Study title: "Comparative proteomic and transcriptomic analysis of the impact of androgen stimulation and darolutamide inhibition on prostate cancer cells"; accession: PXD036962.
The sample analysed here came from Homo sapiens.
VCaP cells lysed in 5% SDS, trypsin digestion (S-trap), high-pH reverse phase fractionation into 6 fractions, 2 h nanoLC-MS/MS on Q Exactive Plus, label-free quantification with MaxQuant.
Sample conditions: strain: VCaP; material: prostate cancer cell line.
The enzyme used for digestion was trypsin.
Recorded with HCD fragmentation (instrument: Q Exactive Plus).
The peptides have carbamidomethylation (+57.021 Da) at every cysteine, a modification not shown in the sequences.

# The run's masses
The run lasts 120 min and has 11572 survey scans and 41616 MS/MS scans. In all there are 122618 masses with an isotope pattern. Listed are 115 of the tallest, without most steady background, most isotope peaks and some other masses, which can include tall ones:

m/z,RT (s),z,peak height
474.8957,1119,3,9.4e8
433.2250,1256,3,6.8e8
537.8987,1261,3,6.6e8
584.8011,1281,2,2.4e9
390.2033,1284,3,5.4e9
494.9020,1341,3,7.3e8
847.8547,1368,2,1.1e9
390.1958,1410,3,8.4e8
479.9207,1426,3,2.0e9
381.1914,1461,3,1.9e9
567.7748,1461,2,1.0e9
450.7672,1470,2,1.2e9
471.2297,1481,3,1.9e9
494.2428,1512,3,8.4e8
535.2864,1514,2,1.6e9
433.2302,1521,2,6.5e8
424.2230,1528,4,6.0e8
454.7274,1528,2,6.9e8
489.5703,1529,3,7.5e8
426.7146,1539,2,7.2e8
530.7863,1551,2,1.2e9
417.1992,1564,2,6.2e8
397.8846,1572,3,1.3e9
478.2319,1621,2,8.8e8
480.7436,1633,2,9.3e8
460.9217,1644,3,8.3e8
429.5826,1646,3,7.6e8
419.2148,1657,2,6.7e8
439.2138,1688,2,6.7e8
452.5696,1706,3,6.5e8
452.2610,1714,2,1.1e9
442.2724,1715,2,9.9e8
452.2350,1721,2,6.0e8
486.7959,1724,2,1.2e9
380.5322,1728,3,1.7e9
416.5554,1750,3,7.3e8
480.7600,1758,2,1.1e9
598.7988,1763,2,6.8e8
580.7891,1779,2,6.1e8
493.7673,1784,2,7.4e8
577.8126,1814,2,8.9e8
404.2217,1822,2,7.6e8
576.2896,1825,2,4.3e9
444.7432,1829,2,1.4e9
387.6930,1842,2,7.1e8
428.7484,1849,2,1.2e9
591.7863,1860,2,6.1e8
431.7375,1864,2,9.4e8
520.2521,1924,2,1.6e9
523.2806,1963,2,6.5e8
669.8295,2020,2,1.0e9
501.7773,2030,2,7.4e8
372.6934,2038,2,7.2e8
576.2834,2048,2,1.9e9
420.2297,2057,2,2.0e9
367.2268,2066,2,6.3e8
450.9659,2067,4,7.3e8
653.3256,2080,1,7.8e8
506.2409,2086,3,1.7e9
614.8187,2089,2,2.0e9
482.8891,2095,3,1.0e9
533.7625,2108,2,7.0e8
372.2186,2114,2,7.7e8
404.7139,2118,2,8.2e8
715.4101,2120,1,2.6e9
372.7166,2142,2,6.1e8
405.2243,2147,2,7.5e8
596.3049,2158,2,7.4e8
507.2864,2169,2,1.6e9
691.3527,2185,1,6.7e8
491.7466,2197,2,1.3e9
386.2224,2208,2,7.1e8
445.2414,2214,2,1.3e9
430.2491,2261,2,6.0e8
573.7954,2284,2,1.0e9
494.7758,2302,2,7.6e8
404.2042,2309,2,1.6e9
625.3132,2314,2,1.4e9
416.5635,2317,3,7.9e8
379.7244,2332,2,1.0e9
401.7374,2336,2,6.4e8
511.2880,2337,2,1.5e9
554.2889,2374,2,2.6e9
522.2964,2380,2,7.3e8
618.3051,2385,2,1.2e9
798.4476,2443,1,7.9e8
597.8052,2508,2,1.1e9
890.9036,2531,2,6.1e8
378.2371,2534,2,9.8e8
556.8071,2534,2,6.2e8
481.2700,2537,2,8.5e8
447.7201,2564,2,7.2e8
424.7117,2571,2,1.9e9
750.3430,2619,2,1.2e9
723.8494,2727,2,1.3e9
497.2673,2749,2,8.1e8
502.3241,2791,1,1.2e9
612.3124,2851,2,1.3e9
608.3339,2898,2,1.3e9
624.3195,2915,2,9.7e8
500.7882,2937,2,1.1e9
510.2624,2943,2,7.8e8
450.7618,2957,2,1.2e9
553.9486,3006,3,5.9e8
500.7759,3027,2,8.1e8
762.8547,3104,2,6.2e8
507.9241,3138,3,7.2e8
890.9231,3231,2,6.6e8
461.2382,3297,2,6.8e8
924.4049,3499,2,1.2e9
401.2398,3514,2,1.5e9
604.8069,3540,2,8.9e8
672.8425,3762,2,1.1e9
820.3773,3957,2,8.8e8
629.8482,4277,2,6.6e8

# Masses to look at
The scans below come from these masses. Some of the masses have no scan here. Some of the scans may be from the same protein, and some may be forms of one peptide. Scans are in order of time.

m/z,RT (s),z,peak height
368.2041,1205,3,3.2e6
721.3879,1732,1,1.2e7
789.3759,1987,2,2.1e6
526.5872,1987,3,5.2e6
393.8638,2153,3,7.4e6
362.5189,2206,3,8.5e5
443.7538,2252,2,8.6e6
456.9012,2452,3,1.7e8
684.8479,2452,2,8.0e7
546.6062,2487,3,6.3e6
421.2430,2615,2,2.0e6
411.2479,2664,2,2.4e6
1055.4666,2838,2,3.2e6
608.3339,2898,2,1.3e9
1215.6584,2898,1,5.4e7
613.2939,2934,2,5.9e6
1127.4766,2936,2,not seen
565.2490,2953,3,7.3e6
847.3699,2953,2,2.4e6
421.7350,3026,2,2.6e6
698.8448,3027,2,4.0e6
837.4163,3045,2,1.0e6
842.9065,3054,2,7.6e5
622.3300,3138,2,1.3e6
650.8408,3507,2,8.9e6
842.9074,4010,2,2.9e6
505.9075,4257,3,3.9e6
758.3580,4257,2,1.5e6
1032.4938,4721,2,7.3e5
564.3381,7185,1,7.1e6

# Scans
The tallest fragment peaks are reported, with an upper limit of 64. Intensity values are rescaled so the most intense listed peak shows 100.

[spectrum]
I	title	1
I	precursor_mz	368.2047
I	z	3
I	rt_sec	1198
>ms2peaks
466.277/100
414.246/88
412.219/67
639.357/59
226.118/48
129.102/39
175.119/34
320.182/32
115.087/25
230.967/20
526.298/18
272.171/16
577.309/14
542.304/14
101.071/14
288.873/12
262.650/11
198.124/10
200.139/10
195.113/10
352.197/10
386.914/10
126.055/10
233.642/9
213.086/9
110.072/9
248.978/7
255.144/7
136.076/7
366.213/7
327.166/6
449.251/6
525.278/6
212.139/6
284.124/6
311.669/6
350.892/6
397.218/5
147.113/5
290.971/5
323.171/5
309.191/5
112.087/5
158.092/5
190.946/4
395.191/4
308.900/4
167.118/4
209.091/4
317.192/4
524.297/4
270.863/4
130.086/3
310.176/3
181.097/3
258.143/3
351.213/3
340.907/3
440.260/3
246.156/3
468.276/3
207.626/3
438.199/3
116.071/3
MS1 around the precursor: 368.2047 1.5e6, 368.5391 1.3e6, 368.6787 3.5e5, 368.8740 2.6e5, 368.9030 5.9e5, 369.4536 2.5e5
Top candidate: KAPDPQPPPR
Estimated confidence: very high
From: Protein PRRC2B (PRRC2B, Q5JSZ5)
Annotation: 466.277 [y4], 412.219 [b4], 175.119 [y1], 272.171 [y2], 577.309 [y5-17], 101.071 [imm(Q)], 200.139 [b2], 352.197 [y3-17], 233.642 [y4^2+], 449.251 [y4-17], 284.124 [int(APD)], 323.171 [int(PQP)], 112.087 [imm(R-17)], 158.092 [y1-17], 395.191 [b4-17], 351.213 [y3-18], 438.199 [int(PDPQ)]

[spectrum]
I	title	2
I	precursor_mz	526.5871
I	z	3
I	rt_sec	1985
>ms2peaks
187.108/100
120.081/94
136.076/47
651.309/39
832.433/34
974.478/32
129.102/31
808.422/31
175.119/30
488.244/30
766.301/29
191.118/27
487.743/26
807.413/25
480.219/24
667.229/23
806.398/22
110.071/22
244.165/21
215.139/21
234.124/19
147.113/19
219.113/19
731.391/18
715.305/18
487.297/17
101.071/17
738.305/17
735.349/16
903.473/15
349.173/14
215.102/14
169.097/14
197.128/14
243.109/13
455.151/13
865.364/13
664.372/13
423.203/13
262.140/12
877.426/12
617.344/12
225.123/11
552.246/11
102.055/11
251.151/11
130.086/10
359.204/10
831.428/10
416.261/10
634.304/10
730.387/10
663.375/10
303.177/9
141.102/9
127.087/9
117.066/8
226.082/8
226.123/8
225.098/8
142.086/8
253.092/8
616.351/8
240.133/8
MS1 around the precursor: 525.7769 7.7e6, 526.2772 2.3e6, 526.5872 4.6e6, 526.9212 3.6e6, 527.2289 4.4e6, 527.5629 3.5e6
Top candidate: DVQNFPAATDEKDK
Estimated confidence: very high
From: Protein diaphanous homolog 1 (DIAPH1, O60610)
Annotation: 187.108 [a2], 120.081 [imm(F)], 974.478 [y9], 129.102 [y1-18], 488.244 [y13^3+], 487.743 [y9^2+], 147.113 [y1], 101.071 [imm(Q)], 735.349 [y6], 215.102 [b2], 262.140 [y2], 877.426 [y8], 102.055 [imm(E)], 130.086 [y1-17], 634.304 [y5], 240.133 [int(PAA)]

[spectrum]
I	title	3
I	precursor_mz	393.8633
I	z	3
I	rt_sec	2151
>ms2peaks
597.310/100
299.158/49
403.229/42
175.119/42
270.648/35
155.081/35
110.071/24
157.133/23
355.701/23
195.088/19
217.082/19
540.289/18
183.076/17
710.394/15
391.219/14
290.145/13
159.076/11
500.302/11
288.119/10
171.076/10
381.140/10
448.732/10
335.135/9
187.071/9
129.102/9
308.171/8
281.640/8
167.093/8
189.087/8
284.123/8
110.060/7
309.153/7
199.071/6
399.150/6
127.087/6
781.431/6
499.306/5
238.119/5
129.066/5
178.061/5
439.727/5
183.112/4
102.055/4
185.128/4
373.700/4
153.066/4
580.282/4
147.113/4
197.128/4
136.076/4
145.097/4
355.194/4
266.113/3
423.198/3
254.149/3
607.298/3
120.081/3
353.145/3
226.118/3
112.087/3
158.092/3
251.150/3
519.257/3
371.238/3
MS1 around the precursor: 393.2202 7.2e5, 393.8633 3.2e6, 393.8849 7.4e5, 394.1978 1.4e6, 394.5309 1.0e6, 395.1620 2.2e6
Top candidate: EAT(-18.01)DAIGHLDR
Estimated confidence: low
Alternatives: E(-18.01)ATDAIGHLDR (very low); EATD(-18.01)AIGHLDR (very low)
Too few site-determining ions to place the modification firmly.
From: Interleukin enhancer-binding factor 3 (ILF3, Q12906)
Annotation under the best match: 597.310 [y5], 299.158 [y5^2+], 403.229 [y3], 175.119 [y1], 270.648 [y4^2+], 155.081 [int(AT(-18.01))], 110.071 [imm(H)], 157.133 [int(AI-28)], 355.701 [y6^2+], 195.088 [int(GH)], 540.289 [y4], 183.076 [b2-18], 710.394 [y6], 391.219 [y7^2+], 290.145 [y2], 159.076 [int(DA-28)], 171.076 [int(T(-18.01)D-28)], 381.140 [b4-18], 448.732 [y8^2+], 187.071 [int(DA)], 308.171 [int(IGH)], 167.093 [int(GH-28)], 284.123 [b3], 199.071 [int(T(-18.01)D)], 399.150 [b4], 127.087 [int(AT(-18.01)-28)], 781.431 [y7], 439.727 [y8-18^2+], 102.055 [a1], 185.128 [int(AI)], 580.282 [y5-17], 266.113 [b3-18], 423.198 [int(GHLD)], 112.087 [imm(R-17)], 158.092 [y1-17], 251.150 [int(HL)]

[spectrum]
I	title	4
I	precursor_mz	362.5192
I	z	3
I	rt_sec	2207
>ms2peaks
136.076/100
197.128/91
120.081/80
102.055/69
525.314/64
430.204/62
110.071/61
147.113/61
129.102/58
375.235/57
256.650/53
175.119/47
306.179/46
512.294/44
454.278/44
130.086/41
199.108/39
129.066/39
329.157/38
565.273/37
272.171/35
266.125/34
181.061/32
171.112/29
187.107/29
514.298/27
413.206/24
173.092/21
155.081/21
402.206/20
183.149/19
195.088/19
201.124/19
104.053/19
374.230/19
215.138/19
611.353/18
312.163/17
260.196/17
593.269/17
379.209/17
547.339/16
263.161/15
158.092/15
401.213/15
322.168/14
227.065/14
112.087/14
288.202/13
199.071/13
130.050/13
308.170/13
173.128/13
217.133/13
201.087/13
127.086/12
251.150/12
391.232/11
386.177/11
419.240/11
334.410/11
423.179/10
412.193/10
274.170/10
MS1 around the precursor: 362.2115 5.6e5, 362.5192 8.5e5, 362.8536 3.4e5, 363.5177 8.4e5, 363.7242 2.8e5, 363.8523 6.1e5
Top candidate: EIEAMHSLR
Estimated confidence: very high
From: Lysine-specific demethylase 5A (KDM5A, P29375)
Annotation: 102.055 [a1], 110.071 [imm(H)], 375.235 [y3], 256.650 [y4^2+], 175.119 [y1], 512.294 [y4], 413.206 [y7-18^2+], 104.053 [imm(M)], 215.138 [a2], 158.092 [y1-17], 322.168 [y5^2+], 112.087 [imm(R-17)], 288.202 [y2]

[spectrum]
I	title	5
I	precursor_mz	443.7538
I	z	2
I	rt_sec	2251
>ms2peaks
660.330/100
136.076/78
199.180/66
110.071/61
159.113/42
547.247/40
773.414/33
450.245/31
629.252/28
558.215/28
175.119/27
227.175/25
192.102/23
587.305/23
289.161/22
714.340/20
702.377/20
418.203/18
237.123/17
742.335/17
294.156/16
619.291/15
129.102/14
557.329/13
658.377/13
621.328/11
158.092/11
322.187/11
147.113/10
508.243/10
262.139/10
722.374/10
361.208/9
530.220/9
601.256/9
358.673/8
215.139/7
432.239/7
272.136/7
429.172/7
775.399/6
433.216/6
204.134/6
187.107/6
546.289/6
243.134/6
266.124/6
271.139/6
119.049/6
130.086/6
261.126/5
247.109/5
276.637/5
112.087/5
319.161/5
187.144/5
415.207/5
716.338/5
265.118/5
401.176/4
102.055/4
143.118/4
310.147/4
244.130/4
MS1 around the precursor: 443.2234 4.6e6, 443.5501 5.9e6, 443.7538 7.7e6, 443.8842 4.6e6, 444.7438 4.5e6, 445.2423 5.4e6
Top candidate: ILIEENR
Estimated confidence: very high
From: Multifunctional procollagen lysine hydroxylase and glycosyltransferase LH3 (PLOD3, O60568)
Annotation: 660.330 [y5], 199.180 [a2], 547.247 [y4], 773.414 [y6], 175.119 [y1], 227.175 [b2], 289.161 [y2], 418.203 [y3], 158.092 [y1-17], 530.220 [y4-17], 272.136 [y2-17], 112.087 [imm(R-17)], 401.176 [y3-17], 102.055 [imm(E)]

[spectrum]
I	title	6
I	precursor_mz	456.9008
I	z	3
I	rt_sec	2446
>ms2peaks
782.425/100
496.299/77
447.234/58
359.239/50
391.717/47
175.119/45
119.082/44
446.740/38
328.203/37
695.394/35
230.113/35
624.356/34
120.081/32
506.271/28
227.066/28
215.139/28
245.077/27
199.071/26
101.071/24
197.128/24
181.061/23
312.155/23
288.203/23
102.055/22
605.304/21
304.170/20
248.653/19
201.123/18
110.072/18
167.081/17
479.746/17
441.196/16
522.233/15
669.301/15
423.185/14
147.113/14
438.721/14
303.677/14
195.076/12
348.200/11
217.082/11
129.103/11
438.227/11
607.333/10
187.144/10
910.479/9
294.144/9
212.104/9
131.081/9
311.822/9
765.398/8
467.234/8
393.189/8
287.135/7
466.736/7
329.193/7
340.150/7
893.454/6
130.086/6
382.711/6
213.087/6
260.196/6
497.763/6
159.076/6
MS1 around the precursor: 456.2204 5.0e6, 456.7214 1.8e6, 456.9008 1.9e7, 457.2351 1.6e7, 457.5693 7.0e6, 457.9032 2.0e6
Top candidate: EDITQSAQHALR
Estimated confidence: very high
From: Interleukin enhancer-binding factor 3 (ILF3, Q12906)
Annotation: 782.425 [y7], 496.299 [y4], 447.234 [y8-17^2+], 359.239 [y3], 391.717 [y7^2+], 175.119 [y1], 446.740 [y8-18^2+], 695.394 [y6], 230.113 [int(TQ)], 624.356 [y5], 506.271 [y9^2+], 227.066 [b2-18], 215.139 [int(IT)], 245.077 [b2], 101.071 [imm(Q)], 197.128 [int(IT-18)], 288.203 [y2], 102.055 [a1], 304.170 [y5-17^2+], 248.653 [y4^2+], 110.072 [imm(H)], 441.196 [b4-18], 348.200 [y6^2+], 217.082 [a2], 607.333 [y5-17], 187.144 [int(IT-28)], 910.479 [y8], 212.104 [int(TQ-18)], 131.081 [int(SA-28)], 765.398 [y7-17], 287.135 [int(QSA)], 340.150 [b3-18], 893.454 [y8-17], 382.711 [y7-18^2+], 159.076 [int(SA)]

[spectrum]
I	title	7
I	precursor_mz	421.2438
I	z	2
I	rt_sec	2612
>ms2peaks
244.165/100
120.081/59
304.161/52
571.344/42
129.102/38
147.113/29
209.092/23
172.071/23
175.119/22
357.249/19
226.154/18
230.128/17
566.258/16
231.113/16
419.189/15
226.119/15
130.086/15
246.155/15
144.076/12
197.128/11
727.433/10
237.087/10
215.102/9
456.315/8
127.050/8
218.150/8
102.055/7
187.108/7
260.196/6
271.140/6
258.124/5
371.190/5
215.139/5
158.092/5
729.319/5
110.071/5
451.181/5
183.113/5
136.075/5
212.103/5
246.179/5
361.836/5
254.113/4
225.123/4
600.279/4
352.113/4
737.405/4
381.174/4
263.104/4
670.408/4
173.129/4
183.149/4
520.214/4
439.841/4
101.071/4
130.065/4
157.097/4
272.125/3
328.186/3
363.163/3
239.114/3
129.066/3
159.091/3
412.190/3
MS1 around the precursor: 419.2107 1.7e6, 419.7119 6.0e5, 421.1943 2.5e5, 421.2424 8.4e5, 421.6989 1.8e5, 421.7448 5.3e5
Top candidate: NGVDVLPK
Estimated confidence: very high
From: Ral GTPase-activating protein subunit alpha-2 (RALGAPA2, Q2PPJ7)
Annotation: 244.165 [y2], 571.344 [y5], 129.102 [y1-18], 147.113 [y1], 172.071 [b2], 357.249 [y3], 226.154 [y2-18], 130.086 [y1-17], 144.076 [a2], 727.433 [y7], 456.315 [y4], 271.140 [b3], 371.190 [int(GVDV)], 254.113 [b3-17], 670.408 [y6], 272.125 [int(GVD)], 328.186 [int(DVL)]

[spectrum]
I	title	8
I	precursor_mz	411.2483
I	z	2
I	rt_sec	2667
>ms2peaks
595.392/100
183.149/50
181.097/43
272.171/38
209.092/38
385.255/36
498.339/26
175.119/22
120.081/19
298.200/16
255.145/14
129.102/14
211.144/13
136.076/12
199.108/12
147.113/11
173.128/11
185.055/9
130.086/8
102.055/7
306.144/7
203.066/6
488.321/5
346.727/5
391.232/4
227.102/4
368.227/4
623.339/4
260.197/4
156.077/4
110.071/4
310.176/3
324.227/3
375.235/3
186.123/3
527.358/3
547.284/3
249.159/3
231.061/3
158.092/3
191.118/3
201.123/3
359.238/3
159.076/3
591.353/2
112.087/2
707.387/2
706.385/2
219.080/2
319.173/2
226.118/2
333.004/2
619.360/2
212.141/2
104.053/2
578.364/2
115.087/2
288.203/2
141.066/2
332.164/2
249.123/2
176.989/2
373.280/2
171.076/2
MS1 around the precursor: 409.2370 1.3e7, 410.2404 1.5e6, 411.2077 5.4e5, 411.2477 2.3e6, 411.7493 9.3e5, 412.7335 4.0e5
Top candidate: EPPILPR
Estimated confidence: very high
From: NudC domain-containing protein 3 (NUDCD3, Q8IVD9)
Annotation: 595.392 [y5], 183.149 [int(PI-28)], 272.171 [y2], 209.092 [b2-18], 385.255 [y3], 498.339 [y4], 175.119 [y1], 298.200 [y5^2+], 255.145 [y2-17], 211.144 [int(PI)], 199.108 [a2], 102.055 [a1], 306.144 [b3-18], 346.727 [y6^2+], 227.102 [b2], 368.227 [y3-17], 324.227 [int(PIL)], 158.092 [y1-17], 112.087 [imm(R-17)], 578.364 [y5-17]

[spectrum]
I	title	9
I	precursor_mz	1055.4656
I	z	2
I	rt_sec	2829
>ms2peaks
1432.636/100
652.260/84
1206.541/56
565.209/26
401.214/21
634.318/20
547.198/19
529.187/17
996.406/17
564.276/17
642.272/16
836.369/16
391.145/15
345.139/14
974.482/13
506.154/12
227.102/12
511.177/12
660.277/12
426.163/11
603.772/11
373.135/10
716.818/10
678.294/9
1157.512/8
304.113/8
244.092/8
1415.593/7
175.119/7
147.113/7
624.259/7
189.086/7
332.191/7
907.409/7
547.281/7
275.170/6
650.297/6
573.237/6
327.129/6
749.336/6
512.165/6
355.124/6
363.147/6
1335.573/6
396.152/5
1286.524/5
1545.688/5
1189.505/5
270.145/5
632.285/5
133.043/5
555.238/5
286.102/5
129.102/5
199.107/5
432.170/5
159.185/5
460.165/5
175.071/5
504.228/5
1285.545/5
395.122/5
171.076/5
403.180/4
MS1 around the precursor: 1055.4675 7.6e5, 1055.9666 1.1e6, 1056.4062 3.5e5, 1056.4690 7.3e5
Top candidate: SSSTSDIPEPLCSDSSQGQK
Estimated confidence: very high
From: Ral GTPase-activating protein subunit alpha-2 (RALGAPA2, Q2PPJ7)
Annotation: 1432.636 [y13], 1206.541 [y11], 565.209 [b6], 634.318 [y6], 547.198 [b6-18], 996.406 [y9], 836.369 [y8], 391.145 [int(STSD)], 345.139 [b4-18], 227.102 [int(PE)], 660.277 [b7-18], 603.772 [y11^2+], 716.818 [y13^2+], 678.294 [b7], 304.113 [int(TSD)], 244.092 [b3-18], 1415.593 [y13-17], 147.113 [y1], 189.086 [int(ST)], 332.191 [y3], 547.281 [y5], 275.170 [y2], 650.297 [a7], 749.336 [y7], 363.147 [b4], 1335.573 [y12], 1189.505 [y11-17], 133.043 [imm(C(cam))], 555.238 [y10^2+], 286.102 [int(TSD-18)], 129.102 [y1-18], 199.107 [int(PE-28)], 432.170 [b5-18], 175.071 [b2], 171.076 [int(ST-18)]

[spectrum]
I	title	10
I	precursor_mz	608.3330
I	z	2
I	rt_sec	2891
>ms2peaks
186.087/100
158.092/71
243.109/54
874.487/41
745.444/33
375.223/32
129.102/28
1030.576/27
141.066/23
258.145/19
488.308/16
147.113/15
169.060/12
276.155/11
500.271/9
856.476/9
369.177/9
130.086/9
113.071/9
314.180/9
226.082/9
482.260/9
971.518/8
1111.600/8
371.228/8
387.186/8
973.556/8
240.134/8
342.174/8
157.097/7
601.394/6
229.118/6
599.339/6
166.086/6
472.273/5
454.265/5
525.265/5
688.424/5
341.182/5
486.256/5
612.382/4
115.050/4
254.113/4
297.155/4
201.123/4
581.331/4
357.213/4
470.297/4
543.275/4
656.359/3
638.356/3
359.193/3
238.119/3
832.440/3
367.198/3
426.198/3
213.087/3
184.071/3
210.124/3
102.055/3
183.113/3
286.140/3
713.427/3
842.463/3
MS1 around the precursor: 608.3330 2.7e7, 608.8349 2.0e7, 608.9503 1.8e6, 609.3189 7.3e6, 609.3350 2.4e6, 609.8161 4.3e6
Top candidate: NAGVEGSLIVEK
Estimated confidence: very high
From: 60 kDa heat shock protein, mitochondrial (HSPD1, P10809)
Annotation: 186.087 [b2], 158.092 [a2], 243.109 [b3], 874.487 [y8], 745.444 [y7], 375.223 [y3], 129.102 [y1-18], 1030.576 [y10], 258.145 [y2-18], 488.308 [y4], 147.113 [y1], 169.060 [b2-17], 276.155 [y2], 856.476 [y8-18], 130.086 [y1-17], 314.180 [a4], 226.082 [b3-17], 371.228 [int(GSLI)], 387.186 [int(EGSL)], 973.556 [y9], 342.174 [b4], 157.097 [int(GV)], 601.394 [y5], 229.118 [int(VE)], 688.424 [y6], 201.123 [int(SL)], 357.213 [y3-18], 470.297 [y4-18], 102.055 [imm(E)], 183.113 [int(SL-18)], 286.140 [int(GVE)]

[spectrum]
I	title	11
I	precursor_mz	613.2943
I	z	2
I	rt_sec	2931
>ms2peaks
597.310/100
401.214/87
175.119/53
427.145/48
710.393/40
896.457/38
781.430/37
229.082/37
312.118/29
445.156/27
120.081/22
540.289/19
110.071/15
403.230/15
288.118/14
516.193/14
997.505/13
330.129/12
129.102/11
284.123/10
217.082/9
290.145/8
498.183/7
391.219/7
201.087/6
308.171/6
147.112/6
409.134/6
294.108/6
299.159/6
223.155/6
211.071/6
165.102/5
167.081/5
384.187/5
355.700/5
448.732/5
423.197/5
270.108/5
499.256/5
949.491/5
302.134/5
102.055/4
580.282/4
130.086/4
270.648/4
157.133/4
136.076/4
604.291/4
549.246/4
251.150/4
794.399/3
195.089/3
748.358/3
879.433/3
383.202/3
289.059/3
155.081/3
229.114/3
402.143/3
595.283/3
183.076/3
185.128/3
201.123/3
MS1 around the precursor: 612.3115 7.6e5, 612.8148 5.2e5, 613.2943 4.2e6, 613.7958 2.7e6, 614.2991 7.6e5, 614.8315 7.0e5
Top candidate: (+27.99)-EATDAIGHLDR
Estimated confidence: high
From: Interleukin enhancer-binding factor 3 (ILF3, Q12906)
Annotation: 597.310 [y5], 175.119 [y1], 427.145 [b4-18], 710.393 [y6], 896.457 [y8], 781.430 [y7], 229.082 [b2], 312.118 [b3-18], 445.156 [b4], 540.289 [y4], 110.071 [imm(H)], 403.230 [y3], 288.118 [int(ATD)], 516.193 [b5], 997.505 [y9], 330.129 [b3], 217.082 [int(TD)], 290.145 [y2], 498.183 [b5-18], 391.219 [y7^2+], 201.087 [a2], 308.171 [int(IGH)], 299.159 [y5^2+], 223.155 [int(HL-28)], 211.071 [b2-18], 355.700 [y6^2+], 448.732 [y8^2+], 423.197 [int(GHLD)], 270.108 [int(ATD-18)], 499.256 [y9^2+], 302.134 [a3], 102.055 [imm(E)], 580.282 [y5-17], 157.133 [int(AI-28)], 604.291 [precursor-18^2+], 251.150 [int(HL)], 195.089 [int(GH)], 879.433 [y8-17], 185.128 [int(AI)]

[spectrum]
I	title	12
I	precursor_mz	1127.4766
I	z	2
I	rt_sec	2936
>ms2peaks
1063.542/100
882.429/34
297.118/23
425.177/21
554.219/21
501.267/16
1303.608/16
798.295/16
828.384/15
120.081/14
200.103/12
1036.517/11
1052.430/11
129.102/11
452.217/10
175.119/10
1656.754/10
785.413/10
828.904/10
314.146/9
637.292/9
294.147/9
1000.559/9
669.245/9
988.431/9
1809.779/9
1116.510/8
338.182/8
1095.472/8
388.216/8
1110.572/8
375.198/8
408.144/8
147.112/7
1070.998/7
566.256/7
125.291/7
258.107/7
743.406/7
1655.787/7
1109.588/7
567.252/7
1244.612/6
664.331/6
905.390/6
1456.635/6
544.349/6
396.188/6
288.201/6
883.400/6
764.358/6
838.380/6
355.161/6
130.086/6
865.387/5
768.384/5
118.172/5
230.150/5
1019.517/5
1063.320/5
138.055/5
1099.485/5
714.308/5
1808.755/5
Top candidate: (-17.03)-QNAQEDEYIQSHNFDSAM(+15.99)K
Estimated confidence: very high
From: Ral GTPase-activating protein subunit alpha-2 (RALGAPA2, Q2PPJ7)
Annotation: 297.118 [b3], 425.177 [b4], 554.219 [b5], 798.295 [b7], 120.081 [imm(F)], 1052.430 [y9], 129.102 [y1-18], 452.217 [y4], 314.146 [int(NAQ)], 294.147 [y2], 669.245 [b6], 1116.510 [y10-64], 1095.472 [precursor-64^2+], 388.216 [y4-64], 408.144 [b4-17], 147.112 [y1], 1456.635 [y12], 764.358 [y7-64], 130.086 [y1-17], 230.150 [y2-64], 714.308 [y6]

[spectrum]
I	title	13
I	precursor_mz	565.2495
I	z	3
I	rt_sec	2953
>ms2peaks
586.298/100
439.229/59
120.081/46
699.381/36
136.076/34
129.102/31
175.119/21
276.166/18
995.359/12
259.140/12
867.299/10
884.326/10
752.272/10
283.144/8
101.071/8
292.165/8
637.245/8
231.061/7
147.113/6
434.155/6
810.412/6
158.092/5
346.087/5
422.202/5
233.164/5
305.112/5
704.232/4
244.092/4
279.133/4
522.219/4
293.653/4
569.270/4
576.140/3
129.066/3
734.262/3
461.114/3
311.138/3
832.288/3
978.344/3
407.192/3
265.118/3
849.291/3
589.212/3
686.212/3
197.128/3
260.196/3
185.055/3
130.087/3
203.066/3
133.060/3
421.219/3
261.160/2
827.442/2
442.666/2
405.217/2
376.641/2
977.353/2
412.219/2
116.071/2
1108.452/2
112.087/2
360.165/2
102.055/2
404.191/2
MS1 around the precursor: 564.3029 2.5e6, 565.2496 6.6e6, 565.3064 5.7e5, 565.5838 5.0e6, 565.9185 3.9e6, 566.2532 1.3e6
Top candidate: YKDDDDDQLFYTR
Estimated confidence: high
Alternatives: KYDDDDDQLFYTR (very low)
Two adjacent residues could be the other way round.
From: Multifunctional procollagen lysine hydroxylase and glycosyltransferase LH3 (PLOD3, O60568)
Annotation under the best match: 586.298 [y4], 439.229 [y3], 120.081 [imm(F)], 699.381 [y5], 136.076 [imm(Y)], 175.119 [y1], 276.166 [y2], 995.359 [b8], 259.140 [y2-17], 867.299 [b7], 752.272 [b6], 283.144 [int(FY-28)], 101.071 [imm(Q)], 292.165 [b2], 637.245 [b5], 231.061 [int(DD)], 434.155 [b7^2+], 810.412 [y6-17], 158.092 [y1-17], 346.087 [int(DDD)], 422.202 [y3-17], 233.164 [int(LF-28)], 244.092 [int(DQ)], 522.219 [b4], 293.653 [y4^2+], 569.270 [y4-17], 734.262 [b6-18], 461.114 [int(DDDD)], 311.138 [int(FY)], 407.192 [b3], 265.118 [int(YT)], 849.291 [b7-18], 203.066 [int(DD-28)], 421.219 [y3-18], 261.160 [int(LF)], 827.442 [y6], 405.217 [y6-18^2+], 376.641 [b6^2+], 977.353 [b8-18], 1108.452 [b9], 112.087 [imm(R-17)]

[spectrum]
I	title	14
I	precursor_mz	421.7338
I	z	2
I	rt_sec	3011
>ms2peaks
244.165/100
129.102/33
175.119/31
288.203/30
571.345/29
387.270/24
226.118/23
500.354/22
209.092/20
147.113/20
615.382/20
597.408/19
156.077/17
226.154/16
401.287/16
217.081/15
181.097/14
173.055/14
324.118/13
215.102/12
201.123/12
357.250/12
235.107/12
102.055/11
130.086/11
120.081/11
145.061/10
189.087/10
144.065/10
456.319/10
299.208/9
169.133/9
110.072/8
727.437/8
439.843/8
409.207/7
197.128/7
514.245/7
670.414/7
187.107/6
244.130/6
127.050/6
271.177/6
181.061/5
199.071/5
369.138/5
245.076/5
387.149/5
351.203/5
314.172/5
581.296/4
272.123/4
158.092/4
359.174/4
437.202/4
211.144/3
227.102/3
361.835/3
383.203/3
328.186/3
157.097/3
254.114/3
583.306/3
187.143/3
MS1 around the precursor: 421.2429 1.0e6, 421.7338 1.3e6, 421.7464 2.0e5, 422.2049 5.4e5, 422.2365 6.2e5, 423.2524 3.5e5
Relative to scan 7, this peptide measures about 0.98 Da heavier. Recurring here: scan 7's y1, y2, y3, y4, y5, y6 and y7. Shifted by that mass: scan 7's b2 to 173.055, b3 to 272.123.
Top candidate: N(+0.98)GVDVLPK
Estimated confidence: very high
From: Ral GTPase-activating protein subunit alpha-2 (RALGAPA2, Q2PPJ7)
Annotation: 244.165 [y2], 129.102 [y1-18], 571.345 [y5], 147.113 [y1], 226.154 [y2-18], 173.055 [b2], 357.250 [y3], 130.086 [y1-17], 145.061 [a2], 456.319 [y4], 727.437 [y7], 670.414 [y6], 244.130 [a3], 369.138 [b4-18], 387.149 [b4], 314.172 [int(VDV)], 581.296 [b6-18], 272.123 [b3], 328.186 [int(DVL)], 254.114 [b3-18]

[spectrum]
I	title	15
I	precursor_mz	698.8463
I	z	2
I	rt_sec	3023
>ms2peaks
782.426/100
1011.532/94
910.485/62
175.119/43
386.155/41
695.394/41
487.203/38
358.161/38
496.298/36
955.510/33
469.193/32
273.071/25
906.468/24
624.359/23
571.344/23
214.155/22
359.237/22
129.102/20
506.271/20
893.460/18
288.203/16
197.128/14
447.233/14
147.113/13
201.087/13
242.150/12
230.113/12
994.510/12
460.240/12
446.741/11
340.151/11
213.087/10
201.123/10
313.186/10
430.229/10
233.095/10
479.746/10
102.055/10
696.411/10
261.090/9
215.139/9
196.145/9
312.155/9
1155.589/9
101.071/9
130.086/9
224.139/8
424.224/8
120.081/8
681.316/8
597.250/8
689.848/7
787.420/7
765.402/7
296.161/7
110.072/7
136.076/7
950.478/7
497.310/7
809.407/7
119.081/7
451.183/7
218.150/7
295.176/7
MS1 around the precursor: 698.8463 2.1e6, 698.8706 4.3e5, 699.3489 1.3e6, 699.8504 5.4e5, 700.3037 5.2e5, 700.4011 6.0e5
Relative to scan 6, this peptide measures about 28.00 Da heavier. The peaks in common include scan 6's y2, y3, y4, y5, y6, y7, y8 and y9^2+. Shifted by that mass: that scan's b2 to 273.071.
Top candidate: (+27.99)-EDITQSAQHALR
Estimated confidence: high
From: Interleukin enhancer-binding factor 3 (ILF3, Q12906)
Annotation: 782.426 [y7], 1011.532 [y9], 910.485 [y8], 175.119 [y1], 386.155 [b3], 695.394 [y6], 487.203 [b4], 358.161 [a3], 496.298 [y4], 469.193 [b4-18], 273.071 [b2], 624.359 [y5], 359.237 [y3], 506.271 [y9^2+], 893.460 [y8-17], 288.203 [y2], 197.128 [int(IT-18)], 447.233 [y8-17^2+], 230.113 [int(TQ)], 994.510 [y9-17], 446.741 [y8-18^2+], 430.229 [int(ITQS)], 102.055 [imm(E)], 215.139 [int(IT)], 101.071 [imm(Q)], 597.250 [b5-18], 765.402 [y7-17], 110.072 [imm(H)]

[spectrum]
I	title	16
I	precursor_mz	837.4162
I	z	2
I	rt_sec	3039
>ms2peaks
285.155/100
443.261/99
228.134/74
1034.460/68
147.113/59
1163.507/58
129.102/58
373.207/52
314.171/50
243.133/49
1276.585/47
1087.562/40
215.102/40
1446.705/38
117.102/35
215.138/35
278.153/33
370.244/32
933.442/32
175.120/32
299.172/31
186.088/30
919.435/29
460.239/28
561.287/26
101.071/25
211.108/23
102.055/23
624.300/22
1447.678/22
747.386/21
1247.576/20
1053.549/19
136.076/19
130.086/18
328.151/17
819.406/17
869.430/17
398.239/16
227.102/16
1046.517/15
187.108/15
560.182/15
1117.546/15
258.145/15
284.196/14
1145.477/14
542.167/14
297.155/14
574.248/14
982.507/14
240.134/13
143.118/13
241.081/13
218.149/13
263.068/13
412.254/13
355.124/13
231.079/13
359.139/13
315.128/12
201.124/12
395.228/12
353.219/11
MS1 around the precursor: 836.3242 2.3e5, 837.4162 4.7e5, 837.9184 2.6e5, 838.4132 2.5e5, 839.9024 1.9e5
Top candidate: VQGLLEN(+0.98)GDSVTSPEK
Estimated confidence: very high
From: Lysine-specific demethylase 5C (KDM5C, P41229)
Annotation: 285.155 [b3], 228.134 [b2], 1034.460 [y10], 147.113 [y1], 1163.507 [y11], 129.102 [y1-18], 373.207 [y3], 1276.585 [y12], 1446.705 [y14], 370.244 [a4], 299.172 [int(QGL)], 919.435 [y9], 460.239 [y4], 561.287 [y5], 101.071 [imm(Q)], 211.108 [b2-17], 102.055 [imm(E)], 747.386 [y7], 130.086 [y1-17], 398.239 [b4], 258.145 [y2-18], 284.196 [int(GLL)], 412.254 [int(QGLL)]

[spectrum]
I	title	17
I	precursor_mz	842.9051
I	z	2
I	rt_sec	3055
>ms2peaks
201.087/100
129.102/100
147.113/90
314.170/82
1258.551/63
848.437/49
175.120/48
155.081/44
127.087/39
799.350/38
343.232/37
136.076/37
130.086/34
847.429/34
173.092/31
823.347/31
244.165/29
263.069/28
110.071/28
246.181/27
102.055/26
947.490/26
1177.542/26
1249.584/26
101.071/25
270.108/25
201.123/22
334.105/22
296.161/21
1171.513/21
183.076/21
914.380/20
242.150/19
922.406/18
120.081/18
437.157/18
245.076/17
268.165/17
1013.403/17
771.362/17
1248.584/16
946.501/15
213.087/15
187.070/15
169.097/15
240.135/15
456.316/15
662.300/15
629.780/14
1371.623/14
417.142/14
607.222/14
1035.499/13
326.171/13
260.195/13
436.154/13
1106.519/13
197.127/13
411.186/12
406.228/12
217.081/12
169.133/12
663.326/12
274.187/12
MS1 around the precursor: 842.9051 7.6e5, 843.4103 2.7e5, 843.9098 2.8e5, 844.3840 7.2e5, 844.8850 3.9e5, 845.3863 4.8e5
Top candidate: EALLSSAVDHGS(+27.99)DEVK
Estimated confidence: high
From: T-complex protein 1 subunit beta (CCT2, P78371)
Annotation: 201.087 [b2], 129.102 [y1-18], 147.113 [y1], 314.170 [b3], 1258.551 [y12], 799.350 [y7], 130.086 [y1-17], 173.092 [a2], 110.071 [imm(H)], 246.181 [y2], 102.055 [a1], 1177.542 [b12-18], 296.161 [b3-18], 1171.513 [y11], 183.076 [b2-18], 914.380 [y8], 662.300 [y6], 629.780 [y12^2+]

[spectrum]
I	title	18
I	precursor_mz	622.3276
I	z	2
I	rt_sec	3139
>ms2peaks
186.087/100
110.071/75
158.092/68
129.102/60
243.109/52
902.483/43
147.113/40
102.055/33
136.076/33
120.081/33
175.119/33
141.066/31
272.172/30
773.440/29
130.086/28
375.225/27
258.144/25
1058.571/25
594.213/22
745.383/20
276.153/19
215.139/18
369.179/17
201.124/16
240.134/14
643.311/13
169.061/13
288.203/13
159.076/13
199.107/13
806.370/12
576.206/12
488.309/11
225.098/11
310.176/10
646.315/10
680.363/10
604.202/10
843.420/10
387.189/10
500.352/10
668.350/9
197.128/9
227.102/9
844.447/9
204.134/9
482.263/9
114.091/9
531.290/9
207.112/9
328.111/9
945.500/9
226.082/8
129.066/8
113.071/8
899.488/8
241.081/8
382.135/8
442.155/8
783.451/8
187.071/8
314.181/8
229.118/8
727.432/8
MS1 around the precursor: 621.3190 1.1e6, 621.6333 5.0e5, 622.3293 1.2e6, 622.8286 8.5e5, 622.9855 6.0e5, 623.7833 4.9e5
Compared with scan 10, this peptide measures about 27.99 Da heavier. The peaks in common include that scan's b2, b3, y1, y2, y3 and y4. Moved by the same mass: scan 10's y7 to 773.440, y8 to 902.483, y10 to 1058.571.
Top candidate: NAGVEGS(+27.99)LIVEK
Estimated confidence: high
From: 60 kDa heat shock protein, mitochondrial (HSPD1, P10809)
Annotation: 186.087 [b2], 158.092 [a2], 129.102 [y1-18], 243.109 [b3], 902.483 [y8], 147.113 [y1], 102.055 [imm(E)], 773.440 [y7], 130.086 [y1-17], 375.225 [y3], 258.144 [y2-18], 1058.571 [y10], 276.153 [y2], 169.061 [b2-17], 488.309 [y4], 225.098 [b3-18], 226.082 [b3-17]

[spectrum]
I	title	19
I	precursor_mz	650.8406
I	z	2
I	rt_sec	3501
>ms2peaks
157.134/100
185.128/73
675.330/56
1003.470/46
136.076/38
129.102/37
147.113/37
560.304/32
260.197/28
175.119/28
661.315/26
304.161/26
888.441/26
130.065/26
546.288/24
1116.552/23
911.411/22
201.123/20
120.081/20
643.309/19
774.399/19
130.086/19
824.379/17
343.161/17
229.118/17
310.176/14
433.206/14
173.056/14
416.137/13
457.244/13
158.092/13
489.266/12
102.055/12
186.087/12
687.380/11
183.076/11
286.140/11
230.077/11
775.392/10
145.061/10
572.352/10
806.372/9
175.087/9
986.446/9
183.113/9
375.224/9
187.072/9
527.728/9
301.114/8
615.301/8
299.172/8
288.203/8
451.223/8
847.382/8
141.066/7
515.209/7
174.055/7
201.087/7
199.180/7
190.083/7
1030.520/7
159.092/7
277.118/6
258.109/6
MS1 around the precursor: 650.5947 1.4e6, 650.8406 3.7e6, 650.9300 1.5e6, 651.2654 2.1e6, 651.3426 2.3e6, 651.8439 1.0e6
Top candidate: ALLDNVDANDLK
Estimated confidence: very high
From: Ral GTPase-activating protein subunit alpha-2 (RALGAPA2, Q2PPJ7)
Annotation: 157.134 [a2], 185.128 [b2], 675.330 [y6], 1003.470 [y9], 129.102 [y1-18], 147.113 [y1], 560.304 [y5], 260.197 [y2], 888.441 [y8], 1116.552 [y10], 201.123 [int(LD-28)], 774.399 [y7], 130.086 [y1-17], 343.161 [int(LDN)], 229.118 [int(LD)], 158.092 [int(AN-28)], 489.266 [y4], 186.087 [int(AN)], 286.140 [int(VDA)], 230.077 [int(DN)], 986.446 [y9-17], 375.224 [y3], 187.072 [int(DA)], 301.114 [int(DAN)]

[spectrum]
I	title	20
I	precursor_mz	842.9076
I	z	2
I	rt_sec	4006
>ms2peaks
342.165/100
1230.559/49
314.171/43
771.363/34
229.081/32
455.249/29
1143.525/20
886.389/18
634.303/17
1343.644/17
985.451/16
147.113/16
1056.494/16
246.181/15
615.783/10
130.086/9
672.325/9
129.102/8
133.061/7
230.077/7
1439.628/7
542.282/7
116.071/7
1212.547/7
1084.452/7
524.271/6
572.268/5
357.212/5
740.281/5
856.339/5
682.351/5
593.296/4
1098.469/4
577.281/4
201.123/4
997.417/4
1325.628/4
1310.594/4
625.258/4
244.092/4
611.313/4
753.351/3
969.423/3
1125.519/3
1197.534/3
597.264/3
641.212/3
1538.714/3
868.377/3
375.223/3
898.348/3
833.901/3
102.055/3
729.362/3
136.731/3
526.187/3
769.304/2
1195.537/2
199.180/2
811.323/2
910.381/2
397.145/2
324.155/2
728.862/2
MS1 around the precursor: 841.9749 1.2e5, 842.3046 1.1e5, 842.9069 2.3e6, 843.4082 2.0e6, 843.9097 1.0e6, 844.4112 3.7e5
Top candidate: (+27.99)-EALLSSAVDHGSDEVK
Estimated confidence: high
From: T-complex protein 1 subunit beta (CCT2, P78371)
Annotation: 342.165 [b3], 1230.559 [y12], 314.171 [a3], 771.363 [y7], 229.081 [b2], 455.249 [b4], 1143.525 [y11], 886.389 [y8], 634.303 [y6], 1343.644 [y13], 985.451 [y9], 147.113 [y1], 1056.494 [y10], 246.181 [y2], 615.783 [y12^2+], 130.086 [y1-17], 672.325 [y13^2+], 129.102 [y1-18], 1439.628 [b14], 542.282 [b5], 1212.547 [y12-18], 524.271 [b5-18], 572.268 [y11^2+], 357.212 [y3-18], 577.281 [y5], 201.123 [int(LS)], 1325.628 [y13-18], 1310.594 [b13], 753.351 [y7-18], 1125.519 [y11-18], 868.377 [y8-18], 375.223 [y3], 833.901 [precursor-18^2+], 102.055 [imm(E)], 729.362 [y14^2+ iso1], 397.145 [int(DHGS)], 324.155 [b3-18], 728.862 [y14^2+]

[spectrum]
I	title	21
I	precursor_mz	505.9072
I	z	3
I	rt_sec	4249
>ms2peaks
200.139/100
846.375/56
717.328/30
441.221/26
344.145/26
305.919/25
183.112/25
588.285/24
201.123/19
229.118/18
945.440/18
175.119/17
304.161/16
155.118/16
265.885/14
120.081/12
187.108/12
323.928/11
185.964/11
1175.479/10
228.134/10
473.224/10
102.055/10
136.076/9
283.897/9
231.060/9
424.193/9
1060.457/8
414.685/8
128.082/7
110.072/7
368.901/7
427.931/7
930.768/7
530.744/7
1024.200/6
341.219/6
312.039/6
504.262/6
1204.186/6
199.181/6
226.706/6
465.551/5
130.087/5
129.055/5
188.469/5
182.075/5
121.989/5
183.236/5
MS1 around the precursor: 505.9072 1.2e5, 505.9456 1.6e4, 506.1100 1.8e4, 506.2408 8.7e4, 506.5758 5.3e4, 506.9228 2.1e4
Top candidate: NLLDDVEEFHER
Estimated confidence: very high
From: Lysine-specific demethylase 5A (KDM5A, P29375)
Annotation: 200.139 [a2], 846.375 [y6], 717.328 [y5], 441.221 [y3], 344.145 [int(LDD)], 588.285 [y4], 201.123 [int(LD-28)], 229.118 [int(LD)], 945.440 [y7], 175.119 [y1], 304.161 [y2], 120.081 [imm(F)], 1175.479 [y9], 228.134 [b2], 473.224 [y7^2+], 102.055 [imm(E)], 231.060 [int(DD)], 424.193 [y3-17], 1060.457 [y8], 414.685 [y6-18^2+], 110.072 [imm(H)], 530.744 [y8^2+], 341.219 [b3]

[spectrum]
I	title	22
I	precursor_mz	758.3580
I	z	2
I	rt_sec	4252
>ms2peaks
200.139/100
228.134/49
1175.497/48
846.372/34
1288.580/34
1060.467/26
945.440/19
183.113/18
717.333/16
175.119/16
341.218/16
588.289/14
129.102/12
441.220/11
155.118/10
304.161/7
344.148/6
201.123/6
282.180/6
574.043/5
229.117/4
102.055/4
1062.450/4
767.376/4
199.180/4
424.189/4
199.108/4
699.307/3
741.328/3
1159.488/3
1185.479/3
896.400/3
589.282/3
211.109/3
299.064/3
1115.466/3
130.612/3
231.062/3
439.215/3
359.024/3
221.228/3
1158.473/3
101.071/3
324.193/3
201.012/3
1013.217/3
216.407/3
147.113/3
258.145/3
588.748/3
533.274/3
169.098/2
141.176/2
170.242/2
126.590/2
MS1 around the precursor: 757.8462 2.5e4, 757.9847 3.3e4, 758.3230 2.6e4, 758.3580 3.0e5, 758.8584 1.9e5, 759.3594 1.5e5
The same neutral mass as scan 21, in a different charge state and at about the same time. Recurring here: that scan's y2, y3, y4, y5, y6, y7, y8 and y9.
Top candidate: NLLDDVEEFHER
Estimated confidence: very high
From: Lysine-specific demethylase 5A (KDM5A, P29375)
Annotation: 200.139 [a2], 228.134 [b2], 1175.497 [y9], 846.372 [y6], 1288.580 [y10], 1060.467 [y8], 945.440 [y7], 717.333 [y5], 175.119 [y1], 341.218 [b3], 588.289 [y4], 441.220 [y3], 304.161 [y2], 344.148 [int(LDD)], 201.123 [int(LD-28)], 229.117 [int(LD)], 102.055 [imm(E)], 424.189 [y3-17], 211.109 [b2-17], 231.062 [int(DD)], 439.215 [b4-17], 1158.473 [y9-17], 324.193 [b3-17]

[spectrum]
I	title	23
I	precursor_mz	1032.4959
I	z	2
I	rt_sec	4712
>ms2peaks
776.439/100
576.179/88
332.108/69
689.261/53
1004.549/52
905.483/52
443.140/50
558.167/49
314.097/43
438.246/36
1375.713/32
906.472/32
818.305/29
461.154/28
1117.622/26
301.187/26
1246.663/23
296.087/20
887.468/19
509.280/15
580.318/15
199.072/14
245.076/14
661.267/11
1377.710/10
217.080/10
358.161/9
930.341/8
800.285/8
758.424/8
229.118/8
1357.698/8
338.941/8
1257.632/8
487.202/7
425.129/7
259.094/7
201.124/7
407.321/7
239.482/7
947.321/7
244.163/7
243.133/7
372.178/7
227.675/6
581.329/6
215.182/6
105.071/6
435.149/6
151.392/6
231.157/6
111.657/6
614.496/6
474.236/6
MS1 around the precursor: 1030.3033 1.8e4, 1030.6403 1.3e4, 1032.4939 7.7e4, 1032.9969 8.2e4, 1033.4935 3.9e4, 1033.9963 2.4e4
Top candidate: (+27.99)-DTSEDIEELVEPVAAHGPK
Estimated confidence: high
From: 26S proteasome non-ATPase regulatory subunit 1 (PSMD1, Q99460)
Annotation: 776.439 [y8], 576.179 [b5], 332.108 [b3], 689.261 [b6], 1004.549 [y10], 905.483 [y9], 443.140 [b4-18], 558.167 [b5-18], 314.097 [b3-18], 438.246 [y4], 1375.713 [y13], 818.305 [b7], 461.154 [b4], 1117.622 [y11], 301.187 [y3], 1246.663 [y12], 887.468 [y9-18], 509.280 [y5], 580.318 [y6], 245.076 [b2], 661.267 [a6], 217.080 [a2], 358.161 [int(EDI)], 800.285 [b7-18], 229.118 [int(DI)], 1357.698 [y13-18], 487.202 [int(EDIE)], 259.094 [int(EE)], 201.124 [int(DI-28)], 244.163 [y2], 243.133 [int(IE)], 372.178 [int(IEE)]

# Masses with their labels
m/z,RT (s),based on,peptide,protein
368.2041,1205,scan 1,KAPDPQPPPR,PRRC2B
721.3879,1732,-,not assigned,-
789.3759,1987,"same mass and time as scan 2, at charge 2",DVQNFPAATDEKDK,DIAPH1
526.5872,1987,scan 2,DVQNFPAATDEKDK,DIAPH1
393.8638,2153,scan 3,EAT(-18.01)DAIGHLDR (site uncertain),ILF3
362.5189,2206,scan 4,EIEAMHSLR,KDM5A
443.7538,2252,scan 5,ILIEENR,PLOD3
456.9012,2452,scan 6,EDITQSAQHALR,ILF3
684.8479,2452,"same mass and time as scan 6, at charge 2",EDITQSAQHALR,ILF3
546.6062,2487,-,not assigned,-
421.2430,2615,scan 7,NGVDVLPK,RALGAPA2
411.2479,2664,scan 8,EPPILPR,NUDCD3
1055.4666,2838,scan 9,SSSTSDIPEPLCSDSSQGQK,RALGAPA2
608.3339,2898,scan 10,NAGVEGSLIVEK,HSPD1
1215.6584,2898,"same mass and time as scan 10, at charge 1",NAGVEGSLIVEK,HSPD1
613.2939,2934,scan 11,(+27.99)-EATDAIGHLDR,ILF3
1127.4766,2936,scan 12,(-17.03)-QNAQEDEYIQSHNFDSAM(+15.99)K,RALGAPA2
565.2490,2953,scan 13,YKDDDDDQLFYTR,PLOD3
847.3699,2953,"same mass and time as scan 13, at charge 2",YKDDDDDQLFYTR,PLOD3
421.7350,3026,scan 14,N(+0.98)GVDVLPK,RALGAPA2
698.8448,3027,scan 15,(+27.99)-EDITQSAQHALR,ILF3
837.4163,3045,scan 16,VQGLLEN(+0.98)GDSVTSPEK,KDM5C
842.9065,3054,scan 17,EALLSSAVDHGS(+27.99)DEVK,CCT2
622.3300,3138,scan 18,NAGVEGS(+27.99)LIVEK,HSPD1
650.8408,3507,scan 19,ALLDNVDANDLK,RALGAPA2
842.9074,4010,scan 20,(+27.99)-EALLSSAVDHGSDEVK,CCT2
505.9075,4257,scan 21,NLLDDVEEFHER,KDM5A
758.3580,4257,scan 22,NLLDDVEEFHER,KDM5A
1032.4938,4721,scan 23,(+27.99)-DTSEDIEELVEPVAAHGPK,PSMD1
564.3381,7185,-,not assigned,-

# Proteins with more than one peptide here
- Scans 3, 6, 11 and 15: 2 peptides of Interleukin enhancer-binding factor 3 (ILF3, Q12906). These scans cover residues 298-308 and 312-323 of its 894 residues.
- Scans 4, 21 and 22: 2 peptides of Lysine-specific demethylase 5A (KDM5A, P29375). These scans cover residues 848-859 and 1137-1145 of its 1690 residues.
- Scans 5 and 13: 2 peptides of Multifunctional procollagen lysine hydroxylase and glycosyltransferase LH3 (PLOD3, O60568). These scans cover residues 185-197 and 405-411 of its 738 residues.
- Scans 7, 9, 12, 14 and 19: 4 peptides of Ral GTPase-activating protein subunit alpha-2 (RALGAPA2, Q2PPJ7). These scans cover residues 33-44, 325-332, 764-783 and 1567-1585 of its 1873 residues.